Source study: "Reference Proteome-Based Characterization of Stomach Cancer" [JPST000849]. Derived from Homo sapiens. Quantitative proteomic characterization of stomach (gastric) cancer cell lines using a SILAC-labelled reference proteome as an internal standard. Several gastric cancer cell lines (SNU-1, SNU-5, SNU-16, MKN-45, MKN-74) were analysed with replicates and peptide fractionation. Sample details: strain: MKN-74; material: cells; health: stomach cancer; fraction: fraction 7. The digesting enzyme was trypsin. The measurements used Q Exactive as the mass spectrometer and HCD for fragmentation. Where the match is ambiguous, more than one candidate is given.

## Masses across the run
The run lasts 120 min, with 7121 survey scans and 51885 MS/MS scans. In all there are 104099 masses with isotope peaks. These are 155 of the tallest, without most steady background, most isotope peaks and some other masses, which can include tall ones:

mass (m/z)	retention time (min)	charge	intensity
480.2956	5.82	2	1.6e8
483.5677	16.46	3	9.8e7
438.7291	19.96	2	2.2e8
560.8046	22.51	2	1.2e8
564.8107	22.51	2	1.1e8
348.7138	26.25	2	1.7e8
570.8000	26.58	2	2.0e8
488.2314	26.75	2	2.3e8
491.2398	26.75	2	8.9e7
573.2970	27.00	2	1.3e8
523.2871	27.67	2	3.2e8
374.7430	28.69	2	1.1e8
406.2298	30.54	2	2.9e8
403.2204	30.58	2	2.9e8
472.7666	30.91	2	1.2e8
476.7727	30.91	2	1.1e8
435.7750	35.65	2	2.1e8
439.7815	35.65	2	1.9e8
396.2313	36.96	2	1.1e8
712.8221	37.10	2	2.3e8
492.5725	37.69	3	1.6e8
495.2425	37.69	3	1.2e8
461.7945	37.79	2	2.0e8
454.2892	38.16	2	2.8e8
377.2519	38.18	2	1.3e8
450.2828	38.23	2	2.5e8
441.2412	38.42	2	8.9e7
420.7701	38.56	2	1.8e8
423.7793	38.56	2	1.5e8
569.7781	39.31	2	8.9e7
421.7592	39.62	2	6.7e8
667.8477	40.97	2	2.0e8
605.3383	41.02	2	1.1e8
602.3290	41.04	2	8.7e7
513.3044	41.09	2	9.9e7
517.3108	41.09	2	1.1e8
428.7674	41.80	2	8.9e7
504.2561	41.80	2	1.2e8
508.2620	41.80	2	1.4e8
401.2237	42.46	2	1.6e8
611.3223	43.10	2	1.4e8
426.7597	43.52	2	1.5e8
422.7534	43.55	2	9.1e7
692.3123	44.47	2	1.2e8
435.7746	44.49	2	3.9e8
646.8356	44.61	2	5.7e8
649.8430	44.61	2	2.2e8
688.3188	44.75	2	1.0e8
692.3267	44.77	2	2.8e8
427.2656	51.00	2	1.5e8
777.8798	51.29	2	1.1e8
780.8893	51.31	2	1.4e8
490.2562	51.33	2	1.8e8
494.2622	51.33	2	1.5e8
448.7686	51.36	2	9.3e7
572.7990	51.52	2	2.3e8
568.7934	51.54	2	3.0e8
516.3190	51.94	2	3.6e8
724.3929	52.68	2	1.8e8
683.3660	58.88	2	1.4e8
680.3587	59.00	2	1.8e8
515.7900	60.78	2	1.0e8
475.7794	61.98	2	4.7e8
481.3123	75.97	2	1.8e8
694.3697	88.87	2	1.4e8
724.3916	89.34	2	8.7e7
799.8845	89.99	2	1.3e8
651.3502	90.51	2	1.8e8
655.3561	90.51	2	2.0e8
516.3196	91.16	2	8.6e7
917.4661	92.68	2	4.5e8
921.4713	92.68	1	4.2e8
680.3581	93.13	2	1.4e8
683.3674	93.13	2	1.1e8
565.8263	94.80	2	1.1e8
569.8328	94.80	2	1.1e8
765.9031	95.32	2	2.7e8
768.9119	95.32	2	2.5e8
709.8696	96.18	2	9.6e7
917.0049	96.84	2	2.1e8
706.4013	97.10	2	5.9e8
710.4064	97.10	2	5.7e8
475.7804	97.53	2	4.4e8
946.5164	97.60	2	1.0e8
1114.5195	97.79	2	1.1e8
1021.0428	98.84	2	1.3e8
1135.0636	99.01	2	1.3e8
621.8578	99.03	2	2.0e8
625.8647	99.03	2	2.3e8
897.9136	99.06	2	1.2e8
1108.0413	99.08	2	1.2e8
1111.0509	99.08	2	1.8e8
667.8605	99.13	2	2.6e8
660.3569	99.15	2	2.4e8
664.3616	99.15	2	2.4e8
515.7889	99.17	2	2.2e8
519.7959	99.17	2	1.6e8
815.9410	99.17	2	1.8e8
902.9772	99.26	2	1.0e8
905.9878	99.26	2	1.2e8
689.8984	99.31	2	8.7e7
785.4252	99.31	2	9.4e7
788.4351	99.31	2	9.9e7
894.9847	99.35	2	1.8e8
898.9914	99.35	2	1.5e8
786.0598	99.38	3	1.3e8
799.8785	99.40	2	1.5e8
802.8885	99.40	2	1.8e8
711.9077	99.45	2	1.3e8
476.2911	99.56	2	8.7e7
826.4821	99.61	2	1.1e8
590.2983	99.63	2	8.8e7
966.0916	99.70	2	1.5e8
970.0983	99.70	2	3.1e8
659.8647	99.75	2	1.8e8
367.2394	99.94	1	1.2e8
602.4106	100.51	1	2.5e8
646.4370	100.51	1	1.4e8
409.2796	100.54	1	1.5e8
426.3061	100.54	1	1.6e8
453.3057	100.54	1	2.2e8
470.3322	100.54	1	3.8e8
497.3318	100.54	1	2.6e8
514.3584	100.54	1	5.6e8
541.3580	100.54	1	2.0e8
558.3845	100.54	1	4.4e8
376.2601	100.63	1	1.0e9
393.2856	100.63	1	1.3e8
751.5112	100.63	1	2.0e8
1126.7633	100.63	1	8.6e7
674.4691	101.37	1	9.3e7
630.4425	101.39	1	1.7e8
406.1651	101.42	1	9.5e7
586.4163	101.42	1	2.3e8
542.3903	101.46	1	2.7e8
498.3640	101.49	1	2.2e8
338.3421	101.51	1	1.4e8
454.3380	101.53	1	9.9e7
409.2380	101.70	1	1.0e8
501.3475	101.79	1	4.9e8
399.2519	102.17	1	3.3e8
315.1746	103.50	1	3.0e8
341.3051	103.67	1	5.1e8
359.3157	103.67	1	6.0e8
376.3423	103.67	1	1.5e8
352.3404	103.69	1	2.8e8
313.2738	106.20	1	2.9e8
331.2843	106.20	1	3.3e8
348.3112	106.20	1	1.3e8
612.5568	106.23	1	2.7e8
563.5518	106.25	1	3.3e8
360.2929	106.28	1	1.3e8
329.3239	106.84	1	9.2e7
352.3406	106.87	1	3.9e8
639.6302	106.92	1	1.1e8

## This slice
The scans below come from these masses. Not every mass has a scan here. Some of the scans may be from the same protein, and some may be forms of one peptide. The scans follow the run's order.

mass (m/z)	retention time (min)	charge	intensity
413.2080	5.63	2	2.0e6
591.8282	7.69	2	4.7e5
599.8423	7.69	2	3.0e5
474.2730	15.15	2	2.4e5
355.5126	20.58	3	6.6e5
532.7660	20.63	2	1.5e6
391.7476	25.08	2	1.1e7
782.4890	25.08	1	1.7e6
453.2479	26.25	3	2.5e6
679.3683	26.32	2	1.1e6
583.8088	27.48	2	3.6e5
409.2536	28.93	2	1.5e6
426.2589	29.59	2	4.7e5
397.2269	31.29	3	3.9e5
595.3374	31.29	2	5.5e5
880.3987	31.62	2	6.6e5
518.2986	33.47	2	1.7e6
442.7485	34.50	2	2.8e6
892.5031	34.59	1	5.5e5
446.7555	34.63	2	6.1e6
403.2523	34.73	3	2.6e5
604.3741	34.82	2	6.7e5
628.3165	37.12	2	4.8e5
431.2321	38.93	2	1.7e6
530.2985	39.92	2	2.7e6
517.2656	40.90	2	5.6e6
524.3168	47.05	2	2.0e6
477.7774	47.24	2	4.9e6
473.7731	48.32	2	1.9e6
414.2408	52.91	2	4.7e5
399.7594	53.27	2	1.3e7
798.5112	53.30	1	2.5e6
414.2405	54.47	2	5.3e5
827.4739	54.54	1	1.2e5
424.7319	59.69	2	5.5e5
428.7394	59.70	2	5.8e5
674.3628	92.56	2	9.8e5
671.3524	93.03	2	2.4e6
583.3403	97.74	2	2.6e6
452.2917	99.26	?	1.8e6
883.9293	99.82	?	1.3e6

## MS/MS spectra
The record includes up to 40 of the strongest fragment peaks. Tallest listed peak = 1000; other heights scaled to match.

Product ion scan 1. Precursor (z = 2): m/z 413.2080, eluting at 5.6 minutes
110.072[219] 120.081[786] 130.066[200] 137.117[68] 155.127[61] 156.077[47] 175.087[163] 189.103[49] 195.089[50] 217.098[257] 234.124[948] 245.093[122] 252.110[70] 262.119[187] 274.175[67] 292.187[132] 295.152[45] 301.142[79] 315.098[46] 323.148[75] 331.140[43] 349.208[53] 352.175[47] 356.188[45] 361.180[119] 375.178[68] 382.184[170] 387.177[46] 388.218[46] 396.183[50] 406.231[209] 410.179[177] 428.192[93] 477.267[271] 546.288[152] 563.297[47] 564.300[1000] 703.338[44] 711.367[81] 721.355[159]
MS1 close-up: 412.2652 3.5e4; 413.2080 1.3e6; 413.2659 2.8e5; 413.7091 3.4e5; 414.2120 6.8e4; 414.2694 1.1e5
Peaks accounted for: 155.127 -> y1 +K(+8) | 292.187 -> y2 +H | 349.208 -> y3 +G | 406.231 -> y4 +G | 477.267 -> y5 +A | 564.300 -> y6 +S | 711.367 -> y7 +F | 356.188 -> y7^2+ | 262.119 -> b2 +NF | 137.117 -> y1-H2O | 274.175 -> y2-H2O | 388.218 -> y4-H2O | 546.288 -> y6-H2O | 245.093 -> b2-NH3 | 331.140 -> b3-H2O | 234.124 -> a2 | 195.089 -> int GH | 252.110 -> int GGH | 323.148 -> int AGGH | 110.072 -> H immonium | 120.081 -> F immonium
Peptide matches: {"NFSAGGHK(+8)": "near certain"}
From: Non-selective voltage-gated ion channel VDAC3 (VDAC3, Q9Y277)

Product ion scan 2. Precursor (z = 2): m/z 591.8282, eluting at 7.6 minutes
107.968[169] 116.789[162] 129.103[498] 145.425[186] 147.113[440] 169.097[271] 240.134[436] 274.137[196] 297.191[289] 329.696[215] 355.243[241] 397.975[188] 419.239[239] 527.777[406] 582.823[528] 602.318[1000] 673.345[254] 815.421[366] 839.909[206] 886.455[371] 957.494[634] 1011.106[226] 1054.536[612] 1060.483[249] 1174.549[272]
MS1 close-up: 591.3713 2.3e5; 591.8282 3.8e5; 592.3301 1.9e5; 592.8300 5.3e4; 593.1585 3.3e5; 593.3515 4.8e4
Peaks accounted for: 147.113 -> y1 +K | 602.318 -> y6 | 673.345 -> y7 +A | 815.421 -> y9 +AA | 886.455 -> y10 +A | 957.494 -> y11 +A | 1054.536 -> y12 +P | 527.777 -> y12^2+ | 297.191 -> b3 +KPA | 129.103 -> y1-H2O | 582.823 -> prec-H2O^2+ | 169.097 -> int PA | 240.134 -> int PAA
Peptide matches: {"KPAAAAAPGTAEK": "near certain"}
From: Serpin H1 (SERPINH1, P50454)

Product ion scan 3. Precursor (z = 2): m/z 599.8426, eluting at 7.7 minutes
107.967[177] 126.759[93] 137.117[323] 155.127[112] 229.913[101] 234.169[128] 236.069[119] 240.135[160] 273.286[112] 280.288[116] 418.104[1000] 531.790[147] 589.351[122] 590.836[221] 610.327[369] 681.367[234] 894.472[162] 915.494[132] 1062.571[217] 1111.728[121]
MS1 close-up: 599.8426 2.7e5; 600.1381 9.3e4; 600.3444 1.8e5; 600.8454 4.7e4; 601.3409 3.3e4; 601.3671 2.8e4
Peaks accounted for: 155.127 -> y1 +K(+8) | 610.327 -> y6 | 681.367 -> y7 +A | 894.472 -> y10 +AAA | 1062.571 -> y12 +PA | 531.790 -> y12^2+ | 234.169 -> b2 +K(+8)P | 589.351 -> b7 | 137.117 -> y1-H2O | 590.836 -> prec-H2O^2+ | 240.135 -> int PAA
Peptide matches: {"K(+8)PAAAAAPGTAEK(+8)": "near certain"}
From: Serpin H1 (SERPINH1, P50454)

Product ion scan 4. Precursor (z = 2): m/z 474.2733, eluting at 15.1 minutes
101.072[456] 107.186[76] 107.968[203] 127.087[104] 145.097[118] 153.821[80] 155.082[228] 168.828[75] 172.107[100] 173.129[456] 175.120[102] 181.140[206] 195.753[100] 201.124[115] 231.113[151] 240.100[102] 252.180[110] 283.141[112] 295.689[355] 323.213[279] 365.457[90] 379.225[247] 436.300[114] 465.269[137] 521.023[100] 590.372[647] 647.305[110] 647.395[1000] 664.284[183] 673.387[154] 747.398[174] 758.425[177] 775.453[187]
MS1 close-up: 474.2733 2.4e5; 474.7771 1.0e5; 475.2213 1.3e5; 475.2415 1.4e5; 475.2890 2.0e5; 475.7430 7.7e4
Peaks accounted for: 181.140 -> y1 +R(+6) | 252.180 -> y2 +A | 323.213 -> y3 +A | 436.300 -> y4 +L | 590.372 -> y6 +PG | 295.689 -> y6^2+ | 647.395 -> y7 +G | 775.453 -> y8 +Q | 758.425 -> y8-NH3 | 155.082 -> b2-H2O | 283.141 -> b3-H2O | 145.097 -> a2 | 465.269 -> prec-H2O^2+ | 101.072 -> Q immonium
Peptide matches: {"ATQGPGLAAR(+6)": "near certain"}
From: LEM domain-containing protein 2 (LEMD2, Q8NC56)

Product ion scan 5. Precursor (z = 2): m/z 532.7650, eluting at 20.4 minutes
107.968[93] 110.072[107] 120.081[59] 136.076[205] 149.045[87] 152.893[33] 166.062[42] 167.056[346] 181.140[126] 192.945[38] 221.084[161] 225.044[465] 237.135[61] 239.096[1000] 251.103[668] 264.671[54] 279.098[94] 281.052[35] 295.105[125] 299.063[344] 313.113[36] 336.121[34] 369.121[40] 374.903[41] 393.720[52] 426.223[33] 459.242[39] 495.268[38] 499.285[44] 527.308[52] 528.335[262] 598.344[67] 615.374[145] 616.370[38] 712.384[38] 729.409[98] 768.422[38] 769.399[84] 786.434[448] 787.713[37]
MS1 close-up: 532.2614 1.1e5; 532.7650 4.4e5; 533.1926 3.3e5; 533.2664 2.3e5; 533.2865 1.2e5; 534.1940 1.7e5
Peaks accounted for: 181.140 -> y1 +R(+6) | 528.335 -> y4 +PLH | 264.671 -> y4^2+ | 615.374 -> y5 +S | 729.409 -> y6 +N | 786.434 -> y7 +G | 393.720 -> y7^2+ | 279.098 -> b2 +DY | 336.121 -> b3 +G | 598.344 -> y5-NH3 | 712.384 -> y6-NH3 | 768.422 -> y7-H2O | 769.399 -> y7-NH3 | 251.103 -> a2 | 110.072 -> H immonium | 136.076 -> Y immonium
Peptide matches: {"DYGNSPLHR(+6)": "near certain"}
From: Polypyrimidine tract-binding protein 1 (PTBP1, P26599)

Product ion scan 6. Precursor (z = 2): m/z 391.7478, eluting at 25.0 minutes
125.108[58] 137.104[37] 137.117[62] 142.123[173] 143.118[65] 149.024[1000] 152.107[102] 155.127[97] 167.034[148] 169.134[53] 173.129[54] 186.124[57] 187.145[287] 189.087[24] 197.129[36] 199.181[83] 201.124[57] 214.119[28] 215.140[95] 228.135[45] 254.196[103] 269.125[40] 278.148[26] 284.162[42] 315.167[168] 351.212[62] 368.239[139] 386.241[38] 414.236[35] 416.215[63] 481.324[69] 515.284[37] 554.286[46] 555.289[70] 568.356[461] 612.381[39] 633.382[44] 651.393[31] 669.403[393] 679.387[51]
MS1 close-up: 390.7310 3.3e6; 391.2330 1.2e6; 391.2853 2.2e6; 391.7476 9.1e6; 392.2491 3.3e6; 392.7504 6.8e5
Peaks accounted for: 155.127 -> y1 +K(+8) | 254.196 -> y2 +V | 368.239 -> y3 +N | 481.324 -> y4 +L | 568.356 -> y5 +S | 669.403 -> y6 +T | 215.140 -> b2 +LT | 137.117 -> y1-H2O | 351.212 -> y3-NH3 | 651.393 -> y6-H2O | 197.129 -> b2-H2O | 284.162 -> b3-H2O | 187.145 -> a2 | 173.129 -> int SL-CO | 186.124 -> int NV-CO | 189.087 -> int TS | 201.124 -> int SL | 214.119 -> int NV | 228.135 -> int LN | 315.167 -> int SLN | 414.236 -> int SLNV | 416.215 -> int TSLN
Peptide matches: {"LTSLNVK(+8)": "near certain"}
From: Polypyrimidine tract-binding protein 1 (PTBP1, P26599) (or a close relative)

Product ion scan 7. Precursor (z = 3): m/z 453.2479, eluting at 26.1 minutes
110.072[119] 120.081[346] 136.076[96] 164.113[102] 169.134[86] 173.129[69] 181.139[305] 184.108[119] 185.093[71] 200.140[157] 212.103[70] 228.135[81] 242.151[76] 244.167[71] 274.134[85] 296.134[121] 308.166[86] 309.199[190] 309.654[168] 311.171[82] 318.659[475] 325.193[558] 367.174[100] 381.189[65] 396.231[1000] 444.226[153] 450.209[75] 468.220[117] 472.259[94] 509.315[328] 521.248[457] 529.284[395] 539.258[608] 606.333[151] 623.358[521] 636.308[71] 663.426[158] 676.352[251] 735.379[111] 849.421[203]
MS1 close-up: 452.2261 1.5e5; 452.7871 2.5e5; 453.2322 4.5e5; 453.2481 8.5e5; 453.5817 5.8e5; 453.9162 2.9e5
Peaks accounted for: 181.139 -> y1 +R(+6) | 325.193 -> y3 +GS | 396.231 -> y4 +A | 509.315 -> y5 +I | 623.358 -> y6 +N | 296.134 -> b3 +SAH | 367.174 -> b4 +A | 468.220 -> b5 +T | 539.258 -> b6 +A | 636.308 -> b7 +P | 318.659 -> b7^2+ | 735.379 -> b8 +V | 849.421 -> b9 +N | 164.113 -> y1-NH3 | 308.166 -> y3-NH3 | 606.333 -> y6-NH3 | 450.209 -> b5-H2O | 521.248 -> b6-H2O | 309.654 -> b7-H2O^2+ | 200.140 -> int NI-CO | 228.135 -> int NI | 242.151 -> int IAG | 311.171 -> int PVN | 381.189 -> int AHAT | 110.072 -> H immonium
Peptide matches: {"SAHATAPVNIAGSR(+6)": "near certain"}
From: Serine/arginine repetitive matrix protein 2 (SRRM2, Q9UQ35)

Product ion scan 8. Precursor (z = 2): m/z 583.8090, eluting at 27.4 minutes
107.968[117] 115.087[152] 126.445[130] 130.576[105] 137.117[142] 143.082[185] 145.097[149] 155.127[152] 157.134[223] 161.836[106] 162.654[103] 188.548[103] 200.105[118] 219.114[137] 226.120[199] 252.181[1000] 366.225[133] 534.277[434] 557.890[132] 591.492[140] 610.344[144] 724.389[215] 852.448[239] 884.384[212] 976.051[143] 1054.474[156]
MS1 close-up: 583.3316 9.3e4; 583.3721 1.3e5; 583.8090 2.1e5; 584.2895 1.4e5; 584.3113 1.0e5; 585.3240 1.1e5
Peaks accounted for: 155.127 -> y1 +K(+8) | 252.181 -> y2 +P | 366.225 -> y3 +N | 610.344 -> y5 +IM | 724.389 -> y6 +N | 852.448 -> y7 +Q | 143.082 -> b2 +AA | 137.117 -> y1-H2O | 226.120 -> b3-H2O | 115.087 -> a2 | 200.105 -> int AQ
Peptide matches: {"AATAQNIMNPK(+8)": "near certain"}
From: Ankyrin repeat and SAM domain-containing protein 4B (ANKS4B, Q8N8V4)

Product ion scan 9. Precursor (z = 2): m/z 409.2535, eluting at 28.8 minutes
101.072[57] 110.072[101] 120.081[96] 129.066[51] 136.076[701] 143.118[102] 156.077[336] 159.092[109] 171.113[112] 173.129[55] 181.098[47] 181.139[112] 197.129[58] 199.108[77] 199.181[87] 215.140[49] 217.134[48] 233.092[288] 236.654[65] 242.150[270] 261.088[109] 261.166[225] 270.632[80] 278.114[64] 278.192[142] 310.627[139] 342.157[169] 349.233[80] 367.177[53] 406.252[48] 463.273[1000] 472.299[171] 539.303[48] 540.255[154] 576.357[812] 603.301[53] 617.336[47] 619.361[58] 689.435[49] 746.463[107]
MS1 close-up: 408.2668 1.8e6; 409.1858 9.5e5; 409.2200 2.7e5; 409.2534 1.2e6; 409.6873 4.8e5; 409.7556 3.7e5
Peaks accounted for: 181.139 -> y1 +R(+6) | 278.192 -> y2 +P | 406.252 -> y3 +Q | 463.273 -> y4 +G | 576.357 -> y5 +L | 689.435 -> y6 +L | 746.463 -> y7 +G | 129.066 -> b2 +AG | 242.150 -> b3 +L | 261.166 -> y2-NH3 | 619.361 -> b7-H2O | 101.072 -> a2 | 143.118 -> int GL-CO | 171.113 -> int GL
Peptide matches: {"AGLLGQPR(+6)": "near certain"}
From: Mitochondrial import inner membrane translocase subunit Tim9 (TIMM9, Q9Y5J7)

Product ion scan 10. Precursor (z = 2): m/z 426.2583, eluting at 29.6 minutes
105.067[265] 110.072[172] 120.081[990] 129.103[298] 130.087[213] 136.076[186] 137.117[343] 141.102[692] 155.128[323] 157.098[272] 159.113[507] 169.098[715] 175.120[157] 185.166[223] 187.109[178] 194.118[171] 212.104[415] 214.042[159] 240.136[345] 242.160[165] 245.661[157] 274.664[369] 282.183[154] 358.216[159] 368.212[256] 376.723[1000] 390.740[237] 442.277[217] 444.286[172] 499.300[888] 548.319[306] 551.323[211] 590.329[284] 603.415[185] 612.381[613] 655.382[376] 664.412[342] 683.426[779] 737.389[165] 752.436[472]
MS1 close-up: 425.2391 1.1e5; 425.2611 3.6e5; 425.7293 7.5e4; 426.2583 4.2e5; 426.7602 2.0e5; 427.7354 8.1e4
Peaks accounted for: 175.120 -> y1 +R | 442.277 -> y4 +PAV | 499.300 -> y5 +G | 612.381 -> y6 +L | 683.426 -> y7 +A | 390.740 -> y8^2+ +P | 169.098 -> b2 +AP | 240.136 -> b3 +A | 141.102 -> a2 | 282.183 -> int PAL
Peptide matches: {"APALGPAVR": "near certain"}
From: Phosphatidylinositol 3-kinase regulatory subunit beta (PIK3R2, O00459)

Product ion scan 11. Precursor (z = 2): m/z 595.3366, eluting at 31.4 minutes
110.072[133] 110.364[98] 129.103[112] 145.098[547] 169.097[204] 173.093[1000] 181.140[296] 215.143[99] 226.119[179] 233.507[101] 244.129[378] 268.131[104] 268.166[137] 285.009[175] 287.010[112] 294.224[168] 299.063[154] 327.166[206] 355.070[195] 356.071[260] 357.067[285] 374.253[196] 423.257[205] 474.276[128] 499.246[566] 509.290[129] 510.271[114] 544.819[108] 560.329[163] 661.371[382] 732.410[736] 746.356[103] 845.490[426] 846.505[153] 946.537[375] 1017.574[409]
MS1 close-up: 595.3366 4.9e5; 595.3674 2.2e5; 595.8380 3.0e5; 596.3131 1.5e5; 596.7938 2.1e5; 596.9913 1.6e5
Peaks accounted for: 181.140 -> y1 +R(+6) | 294.224 -> y2 +L | 560.329 -> y4 +HE | 661.371 -> y5 +T | 732.410 -> y6 +A | 845.490 -> y7 +L | 423.257 -> y7^2+ | 946.537 -> y8 +T | 1017.574 -> y9 +A | 509.290 -> y9^2+ | 544.819 -> y10^2+ +A | 173.093 -> b2 +TA | 244.129 -> b3 +A | 226.119 -> b3-H2O | 327.166 -> b4-H2O | 145.098 -> a2 | 110.072 -> H immonium
Peptide matches: {"TAATLATHELR(+6)": "near certain"}
From: Leucine-rich repeat-containing protein 47 (LRRC47, Q8N1G4)

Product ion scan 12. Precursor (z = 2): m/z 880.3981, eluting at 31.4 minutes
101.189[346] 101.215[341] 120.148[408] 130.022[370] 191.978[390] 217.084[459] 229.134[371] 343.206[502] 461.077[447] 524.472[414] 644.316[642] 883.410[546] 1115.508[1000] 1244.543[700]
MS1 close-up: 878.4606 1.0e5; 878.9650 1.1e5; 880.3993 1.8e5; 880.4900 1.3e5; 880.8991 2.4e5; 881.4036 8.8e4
Peaks accounted for: 343.206 -> y3 +TSK(+8) | 644.316 -> y5 +WD | 1115.508 -> y9 | 1244.543 -> y10 +E | 883.410 -> y7-NH3
Peptide matches: {"VSEEAESQQQWDTSK(+8)": "very likely"}
From: Spectrin beta chain, non-erythrocytic 1 (SPTBN1, Q01082)

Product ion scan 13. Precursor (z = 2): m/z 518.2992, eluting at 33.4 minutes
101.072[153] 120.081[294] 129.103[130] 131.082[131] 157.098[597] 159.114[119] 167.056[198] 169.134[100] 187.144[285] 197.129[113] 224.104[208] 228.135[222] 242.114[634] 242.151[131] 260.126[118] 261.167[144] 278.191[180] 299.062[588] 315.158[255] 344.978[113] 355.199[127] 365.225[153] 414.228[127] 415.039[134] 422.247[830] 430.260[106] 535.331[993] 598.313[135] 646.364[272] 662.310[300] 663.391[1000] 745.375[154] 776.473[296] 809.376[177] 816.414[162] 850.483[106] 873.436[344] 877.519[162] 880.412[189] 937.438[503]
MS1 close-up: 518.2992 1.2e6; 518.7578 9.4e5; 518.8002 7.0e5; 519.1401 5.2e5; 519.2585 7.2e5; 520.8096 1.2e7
Peaks accounted for: 278.191 -> y2 +PR(+6) | 365.225 -> y3 +S | 422.247 -> y4 +G | 535.331 -> y5 +L | 663.391 -> y6 +Q | 776.473 -> y7 +L | 877.519 -> y8 +T | 260.126 -> b3 +AST | 261.167 -> y2-NH3 | 646.364 -> y6-NH3 | 430.260 -> y8-H2O^2+ | 242.114 -> b3-H2O | 355.199 -> b4-H2O | 131.082 -> a2 | 242.151 -> int LQ | 101.072 -> Q immonium
Peptide matches: {"ASTLQLGSPR(+6)": "near certain"}
From: FAST kinase domain-containing protein 5, mitochondrial (FASTKD5, Q7L8L6)

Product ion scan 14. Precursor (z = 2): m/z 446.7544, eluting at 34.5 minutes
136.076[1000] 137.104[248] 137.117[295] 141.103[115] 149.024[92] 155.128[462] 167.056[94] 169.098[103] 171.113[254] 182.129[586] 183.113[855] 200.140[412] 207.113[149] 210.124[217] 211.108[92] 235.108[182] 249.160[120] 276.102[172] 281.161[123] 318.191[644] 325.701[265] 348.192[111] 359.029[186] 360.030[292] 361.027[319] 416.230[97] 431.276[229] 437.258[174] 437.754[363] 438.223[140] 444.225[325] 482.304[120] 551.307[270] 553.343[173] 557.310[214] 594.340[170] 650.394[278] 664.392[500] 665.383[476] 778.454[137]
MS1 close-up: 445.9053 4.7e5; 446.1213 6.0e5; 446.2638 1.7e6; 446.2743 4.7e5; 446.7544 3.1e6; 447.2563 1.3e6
Peaks accounted for: 155.128 -> y1 +K(+8) | 318.191 -> y2 +Y | 431.276 -> y3 +I | 594.340 -> y4 +Y | 665.383 -> y5 +A | 137.117 -> y1-H2O | 210.124 -> b2-H2O | 211.108 -> b2-NH3 | 281.161 -> b3-H2O | 444.225 -> b4-H2O | 557.310 -> b5-H2O | 200.140 -> a2 | 437.754 -> prec-H2O^2+ | 171.113 -> int VA | 207.113 -> int AY-CO | 235.108 -> int AY | 348.192 -> int AYI | 136.076 -> Y immonium
Peptide matches: {"QVAYIYK(+8)": "near certain"}
From: Adenylyl cyclase-associated protein 1 (CAP1, Q01518)

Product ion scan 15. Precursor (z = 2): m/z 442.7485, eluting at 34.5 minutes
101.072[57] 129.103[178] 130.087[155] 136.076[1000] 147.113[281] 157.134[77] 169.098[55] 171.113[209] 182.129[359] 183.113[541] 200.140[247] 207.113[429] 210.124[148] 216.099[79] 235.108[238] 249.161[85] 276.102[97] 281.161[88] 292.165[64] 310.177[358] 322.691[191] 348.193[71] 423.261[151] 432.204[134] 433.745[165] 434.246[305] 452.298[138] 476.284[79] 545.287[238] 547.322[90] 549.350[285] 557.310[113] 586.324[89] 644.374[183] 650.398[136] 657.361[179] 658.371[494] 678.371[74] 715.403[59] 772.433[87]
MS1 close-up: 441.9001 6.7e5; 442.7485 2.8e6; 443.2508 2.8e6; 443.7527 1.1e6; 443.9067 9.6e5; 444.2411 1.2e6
Compared with scan 14, the neutral mass is about 8.01 Da lighter. Moved by the same mass: scan 14's y1 to 147.113, y2 to 310.177, y3 to 423.261, y4 to 586.324, y5 to 657.361.
Peaks accounted for: 147.113 -> y1 +K | 310.177 -> y2 +Y | 423.261 -> y3 +I | 586.324 -> y4 +Y | 657.361 -> y5 +A | 129.103 -> y1-H2O | 130.087 -> y1-NH3 | 292.165 -> y2-H2O | 210.124 -> b2-H2O | 281.161 -> b3-H2O | 557.310 -> b5-H2O | 101.072 -> a1 | 200.140 -> a2 | 433.745 -> prec-H2O^2+ | 348.193 -> int AYI | 136.076 -> Y immonium
Peptide matches: {"QVAYIYK": "near certain"}
From: Adenylyl cyclase-associated protein 1 (CAP1, Q01518)
Probable co-eluting peptide: LGAPALTSR, charge 2, m/z 443.26; its peaks: 171.113 -> b2 | 476.284 -> y4 | 547.322 -> y5 | 644.374 -> y6 | 772.433 -> y8

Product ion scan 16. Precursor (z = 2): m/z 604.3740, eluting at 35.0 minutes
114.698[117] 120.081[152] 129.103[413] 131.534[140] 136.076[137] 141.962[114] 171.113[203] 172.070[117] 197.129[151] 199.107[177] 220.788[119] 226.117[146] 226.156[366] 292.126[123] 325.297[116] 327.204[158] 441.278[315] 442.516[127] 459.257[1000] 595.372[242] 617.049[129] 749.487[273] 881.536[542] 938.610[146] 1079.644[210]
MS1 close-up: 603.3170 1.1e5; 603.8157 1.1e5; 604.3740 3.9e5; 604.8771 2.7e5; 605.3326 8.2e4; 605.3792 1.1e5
Peaks accounted for: 459.257 -> y4 | 441.278 -> y8^2+ | 1079.644 -> y10 +PT | 226.156 -> b2 +KP | 327.204 -> b3 +T | 749.487 -> b7 | 129.103 -> y1-H2O | 595.372 -> prec-H2O^2+ | 171.113 -> int PT-CO | 197.129 -> int PV | 199.107 -> int PT | 226.117 -> int PQ
Peptide matches: {"KPTPVLLPQSK": "very likely"}
From: Translocation protein SEC63 homolog (SEC63, Q9UGP8)

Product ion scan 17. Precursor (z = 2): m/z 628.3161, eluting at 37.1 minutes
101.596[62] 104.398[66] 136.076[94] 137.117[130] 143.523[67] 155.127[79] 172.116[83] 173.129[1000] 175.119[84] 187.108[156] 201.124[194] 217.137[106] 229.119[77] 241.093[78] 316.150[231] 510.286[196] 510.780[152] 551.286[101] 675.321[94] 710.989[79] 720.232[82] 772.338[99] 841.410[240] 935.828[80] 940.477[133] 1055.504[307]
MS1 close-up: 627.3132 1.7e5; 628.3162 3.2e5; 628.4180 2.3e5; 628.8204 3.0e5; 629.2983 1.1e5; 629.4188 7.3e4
Peaks accounted for: 155.127 -> y1 +K(+8) | 841.410 -> y7 | 940.477 -> y8 +V | 1055.504 -> y9 +D | 201.124 -> b2 +SL | 316.150 -> b3 +D | 772.338 -> b7 | 137.117 -> y1-H2O | 173.129 -> a2 | 229.119 -> int LD
Peptide matches: {"SLDVNQDSELK(+8)": "near certain"}
From: Protein S100-A13 (S100A13, Q99584)

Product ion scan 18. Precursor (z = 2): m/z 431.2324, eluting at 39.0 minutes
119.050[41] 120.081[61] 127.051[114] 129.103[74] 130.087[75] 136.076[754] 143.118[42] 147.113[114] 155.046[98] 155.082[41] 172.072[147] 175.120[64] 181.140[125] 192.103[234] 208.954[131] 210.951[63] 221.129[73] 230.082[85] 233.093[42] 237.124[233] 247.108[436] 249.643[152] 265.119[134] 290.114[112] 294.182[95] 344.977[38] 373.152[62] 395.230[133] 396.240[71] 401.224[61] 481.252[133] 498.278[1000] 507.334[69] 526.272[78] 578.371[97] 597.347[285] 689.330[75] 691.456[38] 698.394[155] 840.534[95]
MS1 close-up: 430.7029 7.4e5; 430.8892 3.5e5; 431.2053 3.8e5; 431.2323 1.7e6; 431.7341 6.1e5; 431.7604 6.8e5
Peaks accounted for: 181.140 -> y1 +R(+6) | 401.224 -> y3 +GY | 498.278 -> y4 +P | 249.643 -> y4^2+ | 597.347 -> y5 +V | 698.394 -> y6 +T | 265.119 -> b2 +YT | 481.252 -> y4-NH3 | 247.108 -> b2-H2O | 237.124 -> a2 | 155.082 -> int PG | 136.076 -> Y immonium
Peptide matches: {"YTVPGYR(+6)": "near certain"}
From: Guanine nucleotide-binding protein-like 3 (GNL3, Q9BVP2)

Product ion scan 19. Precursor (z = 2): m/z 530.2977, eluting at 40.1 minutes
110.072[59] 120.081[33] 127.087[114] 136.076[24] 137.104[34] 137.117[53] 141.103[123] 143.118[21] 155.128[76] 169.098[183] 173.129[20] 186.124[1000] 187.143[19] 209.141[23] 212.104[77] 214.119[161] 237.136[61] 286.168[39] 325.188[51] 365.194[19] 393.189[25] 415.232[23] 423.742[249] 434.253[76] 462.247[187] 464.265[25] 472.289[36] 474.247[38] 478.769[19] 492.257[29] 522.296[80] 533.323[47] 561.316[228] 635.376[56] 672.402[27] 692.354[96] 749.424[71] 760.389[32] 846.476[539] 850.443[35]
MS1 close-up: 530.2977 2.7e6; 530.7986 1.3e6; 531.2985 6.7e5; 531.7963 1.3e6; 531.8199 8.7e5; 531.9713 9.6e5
Peaks accounted for: 155.128 -> y1 +K(+8) | 286.168 -> y2 +M | 522.296 -> y4 +HV | 635.376 -> y5 +L | 749.424 -> y6 +N | 846.476 -> y7 +P | 423.742 -> y7^2+ | 214.119 -> b2 +NV | 137.117 -> y1-H2O | 415.232 -> y7-NH3^2+ | 186.124 -> a2 | 209.141 -> int HV-CO | 212.104 -> int PN | 237.136 -> int HV | 325.188 -> int PNL | 365.194 -> int NLH | 462.247 -> int PNLH | 464.265 -> int NLHV | 561.316 -> int PNLHV | 692.354 -> int PNLHVM | 110.072 -> H immonium
Peptide matches: {"NVPNLHVMK(+8)": "near certain"}
From: Small ribosomal subunit protein eS10 (RPS10, P46783) (or a close relative)

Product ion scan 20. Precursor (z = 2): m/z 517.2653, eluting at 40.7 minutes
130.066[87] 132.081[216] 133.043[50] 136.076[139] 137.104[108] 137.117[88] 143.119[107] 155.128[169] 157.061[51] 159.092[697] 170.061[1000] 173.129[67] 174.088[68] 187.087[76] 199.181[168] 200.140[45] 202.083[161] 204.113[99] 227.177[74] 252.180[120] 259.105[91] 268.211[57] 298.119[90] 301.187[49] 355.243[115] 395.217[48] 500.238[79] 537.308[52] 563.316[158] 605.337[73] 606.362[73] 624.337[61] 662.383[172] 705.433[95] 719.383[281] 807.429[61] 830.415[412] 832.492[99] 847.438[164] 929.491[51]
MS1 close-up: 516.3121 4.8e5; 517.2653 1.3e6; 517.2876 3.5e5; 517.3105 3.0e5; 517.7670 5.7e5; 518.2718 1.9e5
Peaks accounted for: 155.128 -> y1 +K(+8) | 268.211 -> y2 +I | 355.243 -> y3 +S | 605.337 -> y5 +SY | 719.383 -> y6 +N | 847.438 -> y7 +Q | 137.117 -> y1-H2O | 830.415 -> y7-NH3 | 298.119 -> b2-NH3 | 136.076 -> Y immonium | 159.092 -> W immonium
Peptide matches: {"WQNSYSIK(+8)": "near certain"}
From: Ubiquitin-conjugating enzyme E2 variant 1 (UBE2V1, Q13404) (or a close relative)

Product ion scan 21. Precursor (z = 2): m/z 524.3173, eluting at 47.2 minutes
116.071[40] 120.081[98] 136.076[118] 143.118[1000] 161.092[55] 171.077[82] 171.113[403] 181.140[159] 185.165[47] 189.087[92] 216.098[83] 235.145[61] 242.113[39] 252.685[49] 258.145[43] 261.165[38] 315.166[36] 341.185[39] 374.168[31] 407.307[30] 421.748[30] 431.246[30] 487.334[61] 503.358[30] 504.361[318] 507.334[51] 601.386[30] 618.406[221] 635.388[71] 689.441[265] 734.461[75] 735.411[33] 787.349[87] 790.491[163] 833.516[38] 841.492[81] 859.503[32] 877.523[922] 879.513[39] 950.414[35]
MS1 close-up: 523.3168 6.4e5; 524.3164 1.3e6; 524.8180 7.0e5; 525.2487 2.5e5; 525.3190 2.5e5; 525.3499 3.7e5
Peaks accounted for: 181.140 -> y1 +R(+6) | 407.307 -> y3 +LL | 504.361 -> y4 +P | 618.406 -> y5 +N | 689.441 -> y6 +A | 790.491 -> y7 +T | 877.523 -> y8 +S | 171.113 -> b2 +AV | 258.145 -> b3 +S | 487.334 -> y4-NH3 | 341.185 -> b4-H2O | 143.118 -> a2 | 161.092 -> int ST-CO | 171.077 -> int ST-H2O | 189.087 -> int ST | 374.168 -> int STAN
Peptide matches: {"AVSTANPLLR(+6)": "near certain"}
From: Partitioning defective 6 homolog beta (PARD6B, Q9BYG5)

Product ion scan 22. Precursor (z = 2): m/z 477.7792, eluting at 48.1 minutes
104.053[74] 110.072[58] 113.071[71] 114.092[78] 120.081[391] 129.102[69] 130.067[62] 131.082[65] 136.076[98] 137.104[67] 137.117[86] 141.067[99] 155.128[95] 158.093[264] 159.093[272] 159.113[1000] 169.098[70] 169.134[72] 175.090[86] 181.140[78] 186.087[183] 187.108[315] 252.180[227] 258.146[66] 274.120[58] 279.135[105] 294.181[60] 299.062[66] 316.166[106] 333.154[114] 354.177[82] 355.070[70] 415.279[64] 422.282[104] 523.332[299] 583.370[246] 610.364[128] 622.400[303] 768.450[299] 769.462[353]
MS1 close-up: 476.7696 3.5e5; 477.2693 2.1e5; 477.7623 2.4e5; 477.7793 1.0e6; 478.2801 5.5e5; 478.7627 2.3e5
Peaks accounted for: 155.128 -> y1 +K(+8) | 415.279 -> y3 +FL | 583.370 -> y5 +PA | 768.450 -> y7 +AN | 187.108 -> b2 +SV | 258.146 -> b3 +A | 137.117 -> y1-H2O | 169.098 -> b2-H2O | 354.177 -> b4-H2O | 159.113 -> a2 | 158.093 -> int AN-CO | 186.087 -> int AN | 316.166 -> int PAF | 120.081 -> F immonium
Peptide matches: {"SVANPAFLK(+8)": "near certain"}
From: Nuclear pore complex protein Nup88 (NUP88, Q99567)

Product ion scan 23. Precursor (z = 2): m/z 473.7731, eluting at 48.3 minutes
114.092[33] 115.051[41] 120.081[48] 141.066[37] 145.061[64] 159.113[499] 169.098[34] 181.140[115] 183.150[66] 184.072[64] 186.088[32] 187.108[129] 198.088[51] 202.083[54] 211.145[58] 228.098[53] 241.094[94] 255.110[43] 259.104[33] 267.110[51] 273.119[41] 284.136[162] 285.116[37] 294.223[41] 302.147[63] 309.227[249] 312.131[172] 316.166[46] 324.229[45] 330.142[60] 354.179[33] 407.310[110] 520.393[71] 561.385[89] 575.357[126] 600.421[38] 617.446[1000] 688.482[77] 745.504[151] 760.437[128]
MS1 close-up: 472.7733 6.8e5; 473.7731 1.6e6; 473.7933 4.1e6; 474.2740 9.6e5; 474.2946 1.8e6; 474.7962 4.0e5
Compared with scan 22, the neutral mass is about 8.01 Da lighter. Recurring here: scan 22's b2. Shifted by that mass: that scan's y5 to 575.357, y7 to 760.437.
Peaks accounted for: 575.357 -> y5 | 760.437 -> y7 +AN | 187.108 -> b2 +SV | 169.098 -> b2-H2O | 354.179 -> b4-H2O | 159.113 -> a2 | 316.166 -> int PAF | 120.081 -> F immonium
Peptide matches: {"SVANPAFLK": "very likely"}
From: Nuclear pore complex protein Nup88 (NUP88, Q99567)

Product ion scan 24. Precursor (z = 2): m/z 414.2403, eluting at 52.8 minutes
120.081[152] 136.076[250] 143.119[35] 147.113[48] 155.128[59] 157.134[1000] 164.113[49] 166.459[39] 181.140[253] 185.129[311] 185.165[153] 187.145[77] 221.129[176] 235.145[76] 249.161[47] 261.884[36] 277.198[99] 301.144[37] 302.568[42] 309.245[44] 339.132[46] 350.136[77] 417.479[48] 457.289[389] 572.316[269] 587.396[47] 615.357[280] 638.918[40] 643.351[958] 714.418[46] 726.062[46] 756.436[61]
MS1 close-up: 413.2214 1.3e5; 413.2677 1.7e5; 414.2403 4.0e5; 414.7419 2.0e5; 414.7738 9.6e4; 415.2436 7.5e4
Peaks accounted for: 181.140 -> y1 +R(+6) | 457.289 -> y3 +YL | 572.316 -> y4 +D | 643.351 -> y5 +A | 756.436 -> y6 +I | 185.129 -> b2 +AI | 164.113 -> y1-NH3 | 277.198 -> y2-NH3 | 157.134 -> a2 | 350.136 -> int ADY | 136.076 -> Y immonium
Peptide matches: {"AIADYLR(+6)": "very likely", "ALADYIR(+6)": "long shot"}
The I/L forms fit the peaks equally well.
From: Platelet-activating factor acetylhydrolase IB subunit beta (PAFAH1B1, P43034) (or a close relative)

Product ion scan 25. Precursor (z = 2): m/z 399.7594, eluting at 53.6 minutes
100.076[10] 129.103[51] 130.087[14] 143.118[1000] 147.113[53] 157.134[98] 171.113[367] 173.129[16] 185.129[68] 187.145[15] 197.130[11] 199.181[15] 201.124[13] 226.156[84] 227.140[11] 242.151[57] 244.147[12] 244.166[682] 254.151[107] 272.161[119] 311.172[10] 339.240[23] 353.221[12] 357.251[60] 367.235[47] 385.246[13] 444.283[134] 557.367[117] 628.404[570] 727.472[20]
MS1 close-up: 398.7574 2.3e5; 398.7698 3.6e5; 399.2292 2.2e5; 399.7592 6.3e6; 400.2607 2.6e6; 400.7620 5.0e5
Peaks accounted for: 147.113 -> y1 +K | 244.166 -> y2 +P | 357.251 -> y3 +L | 444.283 -> y4 +S | 557.367 -> y5 +I | 628.404 -> y6 +A | 727.472 -> y7 +V | 171.113 -> b2 +AV | 242.151 -> b3 +A | 129.103 -> y1-H2O | 130.087 -> y1-NH3 | 226.156 -> y2-H2O | 227.140 -> y2-NH3 | 339.240 -> y3-H2O | 143.118 -> a2 | 157.134 -> int AI-CO | 173.129 -> int IS-CO | 185.129 -> int AI | 201.124 -> int IS | 254.151 -> int AIS-H2O | 272.161 -> int AIS | 385.246 -> int AISL
Peptide matches: {"AVAISLPK": "near certain"}
From: Serpin H1 (SERPINH1, P50454)

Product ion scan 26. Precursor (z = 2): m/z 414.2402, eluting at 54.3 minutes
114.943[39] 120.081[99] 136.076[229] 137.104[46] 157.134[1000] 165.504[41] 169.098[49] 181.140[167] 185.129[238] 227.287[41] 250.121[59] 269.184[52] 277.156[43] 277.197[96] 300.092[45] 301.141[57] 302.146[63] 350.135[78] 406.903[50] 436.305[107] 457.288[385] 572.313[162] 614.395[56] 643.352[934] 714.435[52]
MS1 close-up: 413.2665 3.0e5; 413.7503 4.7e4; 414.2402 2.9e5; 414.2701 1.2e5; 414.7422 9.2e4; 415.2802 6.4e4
The same precursor as scan 24. Shared peaks include scan 24's b2, y1, y3, y4 and y5.
Peaks accounted for: 181.140 -> y1 +R(+6) | 457.288 -> y3 +YL | 572.313 -> y4 +D | 643.352 -> y5 +A | 185.129 -> b2 +AI | 277.197 -> y2-NH3 | 157.134 -> a2 | 277.156 -> int YL | 350.135 -> int ADY | 136.076 -> Y immonium
Peptide matches: {"AIADYLR(+6)": "very likely", "ALADYIR(+6)": "long shot"}
The I/L forms fit the peaks equally well.
From: Platelet-activating factor acetylhydrolase IB subunit beta (PAFAH1B1, P43034) (or a close relative)

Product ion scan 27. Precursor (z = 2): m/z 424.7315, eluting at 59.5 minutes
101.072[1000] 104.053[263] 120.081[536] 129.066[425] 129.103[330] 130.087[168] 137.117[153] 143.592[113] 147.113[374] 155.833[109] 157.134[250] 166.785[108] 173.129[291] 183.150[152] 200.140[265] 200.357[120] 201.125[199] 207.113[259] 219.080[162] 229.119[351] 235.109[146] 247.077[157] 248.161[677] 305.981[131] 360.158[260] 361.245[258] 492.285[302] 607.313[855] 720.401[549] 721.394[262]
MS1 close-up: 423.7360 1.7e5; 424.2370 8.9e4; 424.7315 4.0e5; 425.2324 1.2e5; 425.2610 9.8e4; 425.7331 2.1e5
Peaks accounted for: 147.113 -> y1 +K | 248.161 -> y2 +T | 361.245 -> y3 +L | 492.285 -> y4 +M | 607.313 -> y5 +D | 720.401 -> y6 +L | 129.066 -> b2 +GA | 129.103 -> y1-H2O | 130.087 -> y1-NH3 | 101.072 -> a2 | 201.125 -> int LD-CO | 219.080 -> int DM-CO | 229.119 -> int LD | 247.077 -> int DM | 360.158 -> int LDM | 104.053 -> M immonium
Peptide matches: {"GALDMLTK": "near certain"}
From: L-xylulose reductase (DCXR, Q7Z4W1)

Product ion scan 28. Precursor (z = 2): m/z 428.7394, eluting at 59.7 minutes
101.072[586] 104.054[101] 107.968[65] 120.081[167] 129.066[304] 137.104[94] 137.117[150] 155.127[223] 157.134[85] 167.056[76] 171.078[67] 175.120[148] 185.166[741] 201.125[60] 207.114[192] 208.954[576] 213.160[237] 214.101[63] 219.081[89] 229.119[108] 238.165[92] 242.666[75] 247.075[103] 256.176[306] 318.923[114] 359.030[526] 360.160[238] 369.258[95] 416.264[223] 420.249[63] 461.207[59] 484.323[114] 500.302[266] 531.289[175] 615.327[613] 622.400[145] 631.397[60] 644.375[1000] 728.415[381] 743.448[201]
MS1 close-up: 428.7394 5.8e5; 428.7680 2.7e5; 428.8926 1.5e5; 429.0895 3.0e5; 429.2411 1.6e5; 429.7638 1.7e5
Compared with scan 27, the neutral mass is about 8.02 Da heavier. The peaks in common include that scan's b2. Shifted by that mass: that scan's y1 to 155.127, y2 to 256.176, y3 to 369.258, y4 to 500.302, y5 to 615.327.
Peaks accounted for: 155.127 -> y1 +K(+8) | 256.176 -> y2 +T | 369.258 -> y3 +L | 500.302 -> y4 +M | 615.327 -> y5 +D | 728.415 -> y6 +L | 129.066 -> b2 +GA | 137.117 -> y1-H2O | 238.165 -> y2-H2O | 101.072 -> a2 | 360.160 -> int LDM | 461.207 -> int DMLT | 104.054 -> M immonium
Peptide matches: {"GALDMLTK(+8)": "near certain"}
From: L-xylulose reductase (DCXR, Q7Z4W1)

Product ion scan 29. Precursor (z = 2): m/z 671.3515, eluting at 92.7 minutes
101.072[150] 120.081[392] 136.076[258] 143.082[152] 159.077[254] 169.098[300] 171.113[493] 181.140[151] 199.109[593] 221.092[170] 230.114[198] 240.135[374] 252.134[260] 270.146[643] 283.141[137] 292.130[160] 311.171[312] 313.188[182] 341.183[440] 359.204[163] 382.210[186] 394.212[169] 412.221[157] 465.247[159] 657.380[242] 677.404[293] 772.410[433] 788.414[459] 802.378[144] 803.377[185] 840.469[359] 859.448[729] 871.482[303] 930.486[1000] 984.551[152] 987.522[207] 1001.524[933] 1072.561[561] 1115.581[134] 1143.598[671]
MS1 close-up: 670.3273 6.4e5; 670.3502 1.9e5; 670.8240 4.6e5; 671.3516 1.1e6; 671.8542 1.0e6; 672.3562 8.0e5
Peaks accounted for: 359.204 -> y3 +SPR | 788.414 -> y7 | 859.448 -> y8 +A | 930.486 -> y9 +A | 1001.524 -> y10 +A | 1072.561 -> y11 +A | 1143.598 -> y12 +A | 199.109 -> b2 +TP | 270.146 -> b3 +A | 341.183 -> b4 +A | 412.221 -> b5 +A | 252.134 -> b3-H2O | 394.212 -> b5-H2O | 465.247 -> b6-H2O | 171.113 -> a2 | 313.188 -> a4 | 143.082 -> int AA | 159.077 -> int AS | 169.098 -> int PA | 240.135 -> int PAA | 311.171 -> int PAAA | 382.210 -> int PAAAA
Peptide matches: {"TPAAAAAMNLASPR": "near certain"}
From: Serine/arginine repetitive matrix protein 2 (SRRM2, Q9UQ35)

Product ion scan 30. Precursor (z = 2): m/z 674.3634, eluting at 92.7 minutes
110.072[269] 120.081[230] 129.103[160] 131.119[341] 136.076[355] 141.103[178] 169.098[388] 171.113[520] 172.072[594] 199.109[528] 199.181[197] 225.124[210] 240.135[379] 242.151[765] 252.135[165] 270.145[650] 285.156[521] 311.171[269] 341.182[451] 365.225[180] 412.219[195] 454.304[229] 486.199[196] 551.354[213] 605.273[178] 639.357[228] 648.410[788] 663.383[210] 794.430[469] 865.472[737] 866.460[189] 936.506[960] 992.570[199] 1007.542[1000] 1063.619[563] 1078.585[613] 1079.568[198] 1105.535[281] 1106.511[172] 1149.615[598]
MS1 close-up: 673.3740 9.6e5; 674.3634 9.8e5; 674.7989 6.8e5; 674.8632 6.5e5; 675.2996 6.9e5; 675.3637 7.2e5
Against scan 29, this peptide measures about 6.02 Da heavier. Shared peaks include that scan's b2, b3, b4 and b5. Shifted by that mass: that scan's y3 to 365.225, y7 to 794.430, y8 to 865.472, y9 to 936.506, y10 to 1007.542.
Peaks accounted for: 365.225 -> y3 +SPR(+6) | 663.383 -> y6 +NLA | 794.430 -> y7 +M | 865.472 -> y8 +A | 936.506 -> y9 +A | 1007.542 -> y10 +A | 1078.585 -> y11 +A | 1149.615 -> y12 +A | 199.109 -> b2 +TP | 270.145 -> b3 +A | 341.182 -> b4 +A | 412.219 -> b5 +A | 252.135 -> b3-H2O | 171.113 -> a2 | 242.151 -> a3 | 141.103 -> int PA-CO | 169.098 -> int PA | 240.135 -> int PAA | 285.156 -> int AAAA | 311.171 -> int PAAA
Peptide matches: {"TPAAAAAMNLASPR(+6)": "near certain"}
From: Serine/arginine repetitive matrix protein 2 (SRRM2, Q9UQ35)

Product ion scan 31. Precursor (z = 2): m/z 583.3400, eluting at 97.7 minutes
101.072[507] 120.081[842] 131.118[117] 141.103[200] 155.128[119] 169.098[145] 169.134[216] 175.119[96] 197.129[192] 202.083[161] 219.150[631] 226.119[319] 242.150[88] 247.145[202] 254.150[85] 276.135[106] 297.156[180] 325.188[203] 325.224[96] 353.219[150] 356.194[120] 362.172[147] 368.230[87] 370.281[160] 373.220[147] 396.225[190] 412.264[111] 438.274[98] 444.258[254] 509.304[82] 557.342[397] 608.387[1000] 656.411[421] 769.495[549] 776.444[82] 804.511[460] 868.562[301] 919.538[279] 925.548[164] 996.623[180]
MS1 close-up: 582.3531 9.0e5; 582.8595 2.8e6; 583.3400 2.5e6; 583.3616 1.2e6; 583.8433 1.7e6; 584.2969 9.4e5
Peaks accounted for: 155.128 -> y1 +K(+8) | 412.264 -> y4 +GVT | 608.387 -> y6 +PV | 804.511 -> y8 +PV | 919.538 -> y9 +D | 247.145 -> b2 +VF | 362.172 -> b3 +D | 219.150 -> a2 | 254.150 -> int PVG | 353.219 -> int VPVG | 120.081 -> F immonium
Peptide matches: {"VFDPVPVGVTK(+8)": "near certain"}
From: ATP-dependent RNA helicase A (DHX9, Q08211)

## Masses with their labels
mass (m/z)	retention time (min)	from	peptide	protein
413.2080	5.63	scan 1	NFSAGGHK(+8)	VDAC3
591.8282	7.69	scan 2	KPAAAAAPGTAEK	SERPINH1
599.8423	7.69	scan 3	K(+8)PAAAAAPGTAEK(+8)	SERPINH1
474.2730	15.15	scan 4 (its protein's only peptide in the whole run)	ATQGPGLAAR(+6)	LEMD2 (rests on one peptide)
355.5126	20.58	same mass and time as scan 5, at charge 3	DYGNSPLHR(+6)	PTBP1
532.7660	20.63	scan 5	DYGNSPLHR(+6)	PTBP1
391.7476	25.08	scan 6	LTSLNVK(+8)	PTBP1 (or a close relative)
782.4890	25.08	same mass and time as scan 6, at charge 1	LTSLNVK(+8)	PTBP1 (or a close relative)
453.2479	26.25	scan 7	SAHATAPVNIAGSR(+6)	SRRM2
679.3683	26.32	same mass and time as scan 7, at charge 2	SAHATAPVNIAGSR(+6)	SRRM2
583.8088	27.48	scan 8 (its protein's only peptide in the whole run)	AATAQNIMNPK(+8)	ANKS4B (rests on one peptide)
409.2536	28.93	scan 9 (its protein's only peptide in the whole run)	AGLLGQPR(+6)	TIMM9 (rests on one peptide)
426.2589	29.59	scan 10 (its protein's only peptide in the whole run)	APALGPAVR	PIK3R2 (rests on one peptide)
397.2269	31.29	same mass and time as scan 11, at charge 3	TAATLATHELR(+6)	LRRC47
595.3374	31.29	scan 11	TAATLATHELR(+6)	LRRC47
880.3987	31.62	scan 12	VSEEAESQQQWDTSK(+8)	SPTBN1
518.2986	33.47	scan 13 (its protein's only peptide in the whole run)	ASTLQLGSPR(+6)	FASTKD5 (rests on one peptide)
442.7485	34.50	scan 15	QVAYIYK	CAP1
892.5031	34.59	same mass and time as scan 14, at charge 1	QVAYIYK(+8)	CAP1
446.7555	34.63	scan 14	QVAYIYK(+8)	CAP1
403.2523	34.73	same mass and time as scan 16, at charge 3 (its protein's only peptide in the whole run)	KPTPVLLPQSK	SEC63 (rests on one peptide)
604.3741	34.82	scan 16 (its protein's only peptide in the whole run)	KPTPVLLPQSK	SEC63 (rests on one peptide)
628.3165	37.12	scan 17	SLDVNQDSELK(+8)	S100A13
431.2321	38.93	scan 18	YTVPGYR(+6)	GNL3
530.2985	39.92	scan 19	NVPNLHVMK(+8)	RPS10 (or a close relative)
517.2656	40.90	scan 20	WQNSYSIK(+8)	UBE2V1 (or a close relative)
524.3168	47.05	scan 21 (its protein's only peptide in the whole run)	AVSTANPLLR(+6)	PARD6B (rests on one peptide)
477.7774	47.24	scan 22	SVANPAFLK(+8)	NUP88
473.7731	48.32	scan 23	SVANPAFLK	NUP88
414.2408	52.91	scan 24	AIADYLR(+6)	PAFAH1B1 (or a close relative)
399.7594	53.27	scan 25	AVAISLPK	SERPINH1
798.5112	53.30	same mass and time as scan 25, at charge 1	AVAISLPK	SERPINH1
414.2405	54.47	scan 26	AIADYLR(+6)	PAFAH1B1 (or a close relative)
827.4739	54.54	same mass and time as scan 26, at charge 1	AIADYLR(+6)	PAFAH1B1 (or a close relative)
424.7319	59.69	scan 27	GALDMLTK	DCXR
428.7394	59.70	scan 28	GALDMLTK(+8)	DCXR
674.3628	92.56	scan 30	TPAAAAAMNLASPR(+6)	SRRM2
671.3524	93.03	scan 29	TPAAAAAMNLASPR	SRRM2
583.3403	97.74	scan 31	VFDPVPVGVTK(+8)	DHX9
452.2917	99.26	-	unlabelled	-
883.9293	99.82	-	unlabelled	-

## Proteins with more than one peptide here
- Scans 2, 3 and 25: 2 peptides of Serpin H1 (SERPINH1, P50454). These scans cover residues 23-35 and 301-308 of its 418 residues.
- Scans 5 and 6: 2 peptides of Polypyrimidine tract-binding protein 1 (PTBP1, P26599). These scans cover residues 260-266 and 455-463 of its 557 residues. 1 of the peptides could also come from a close relative.
- Scans 7, 29 and 30: 2 peptides of Serine/arginine repetitive matrix protein 2 (SRRM2, Q9UQ35). These scans cover residues 2261-2274 and 2343-2356 of its 2752 residues.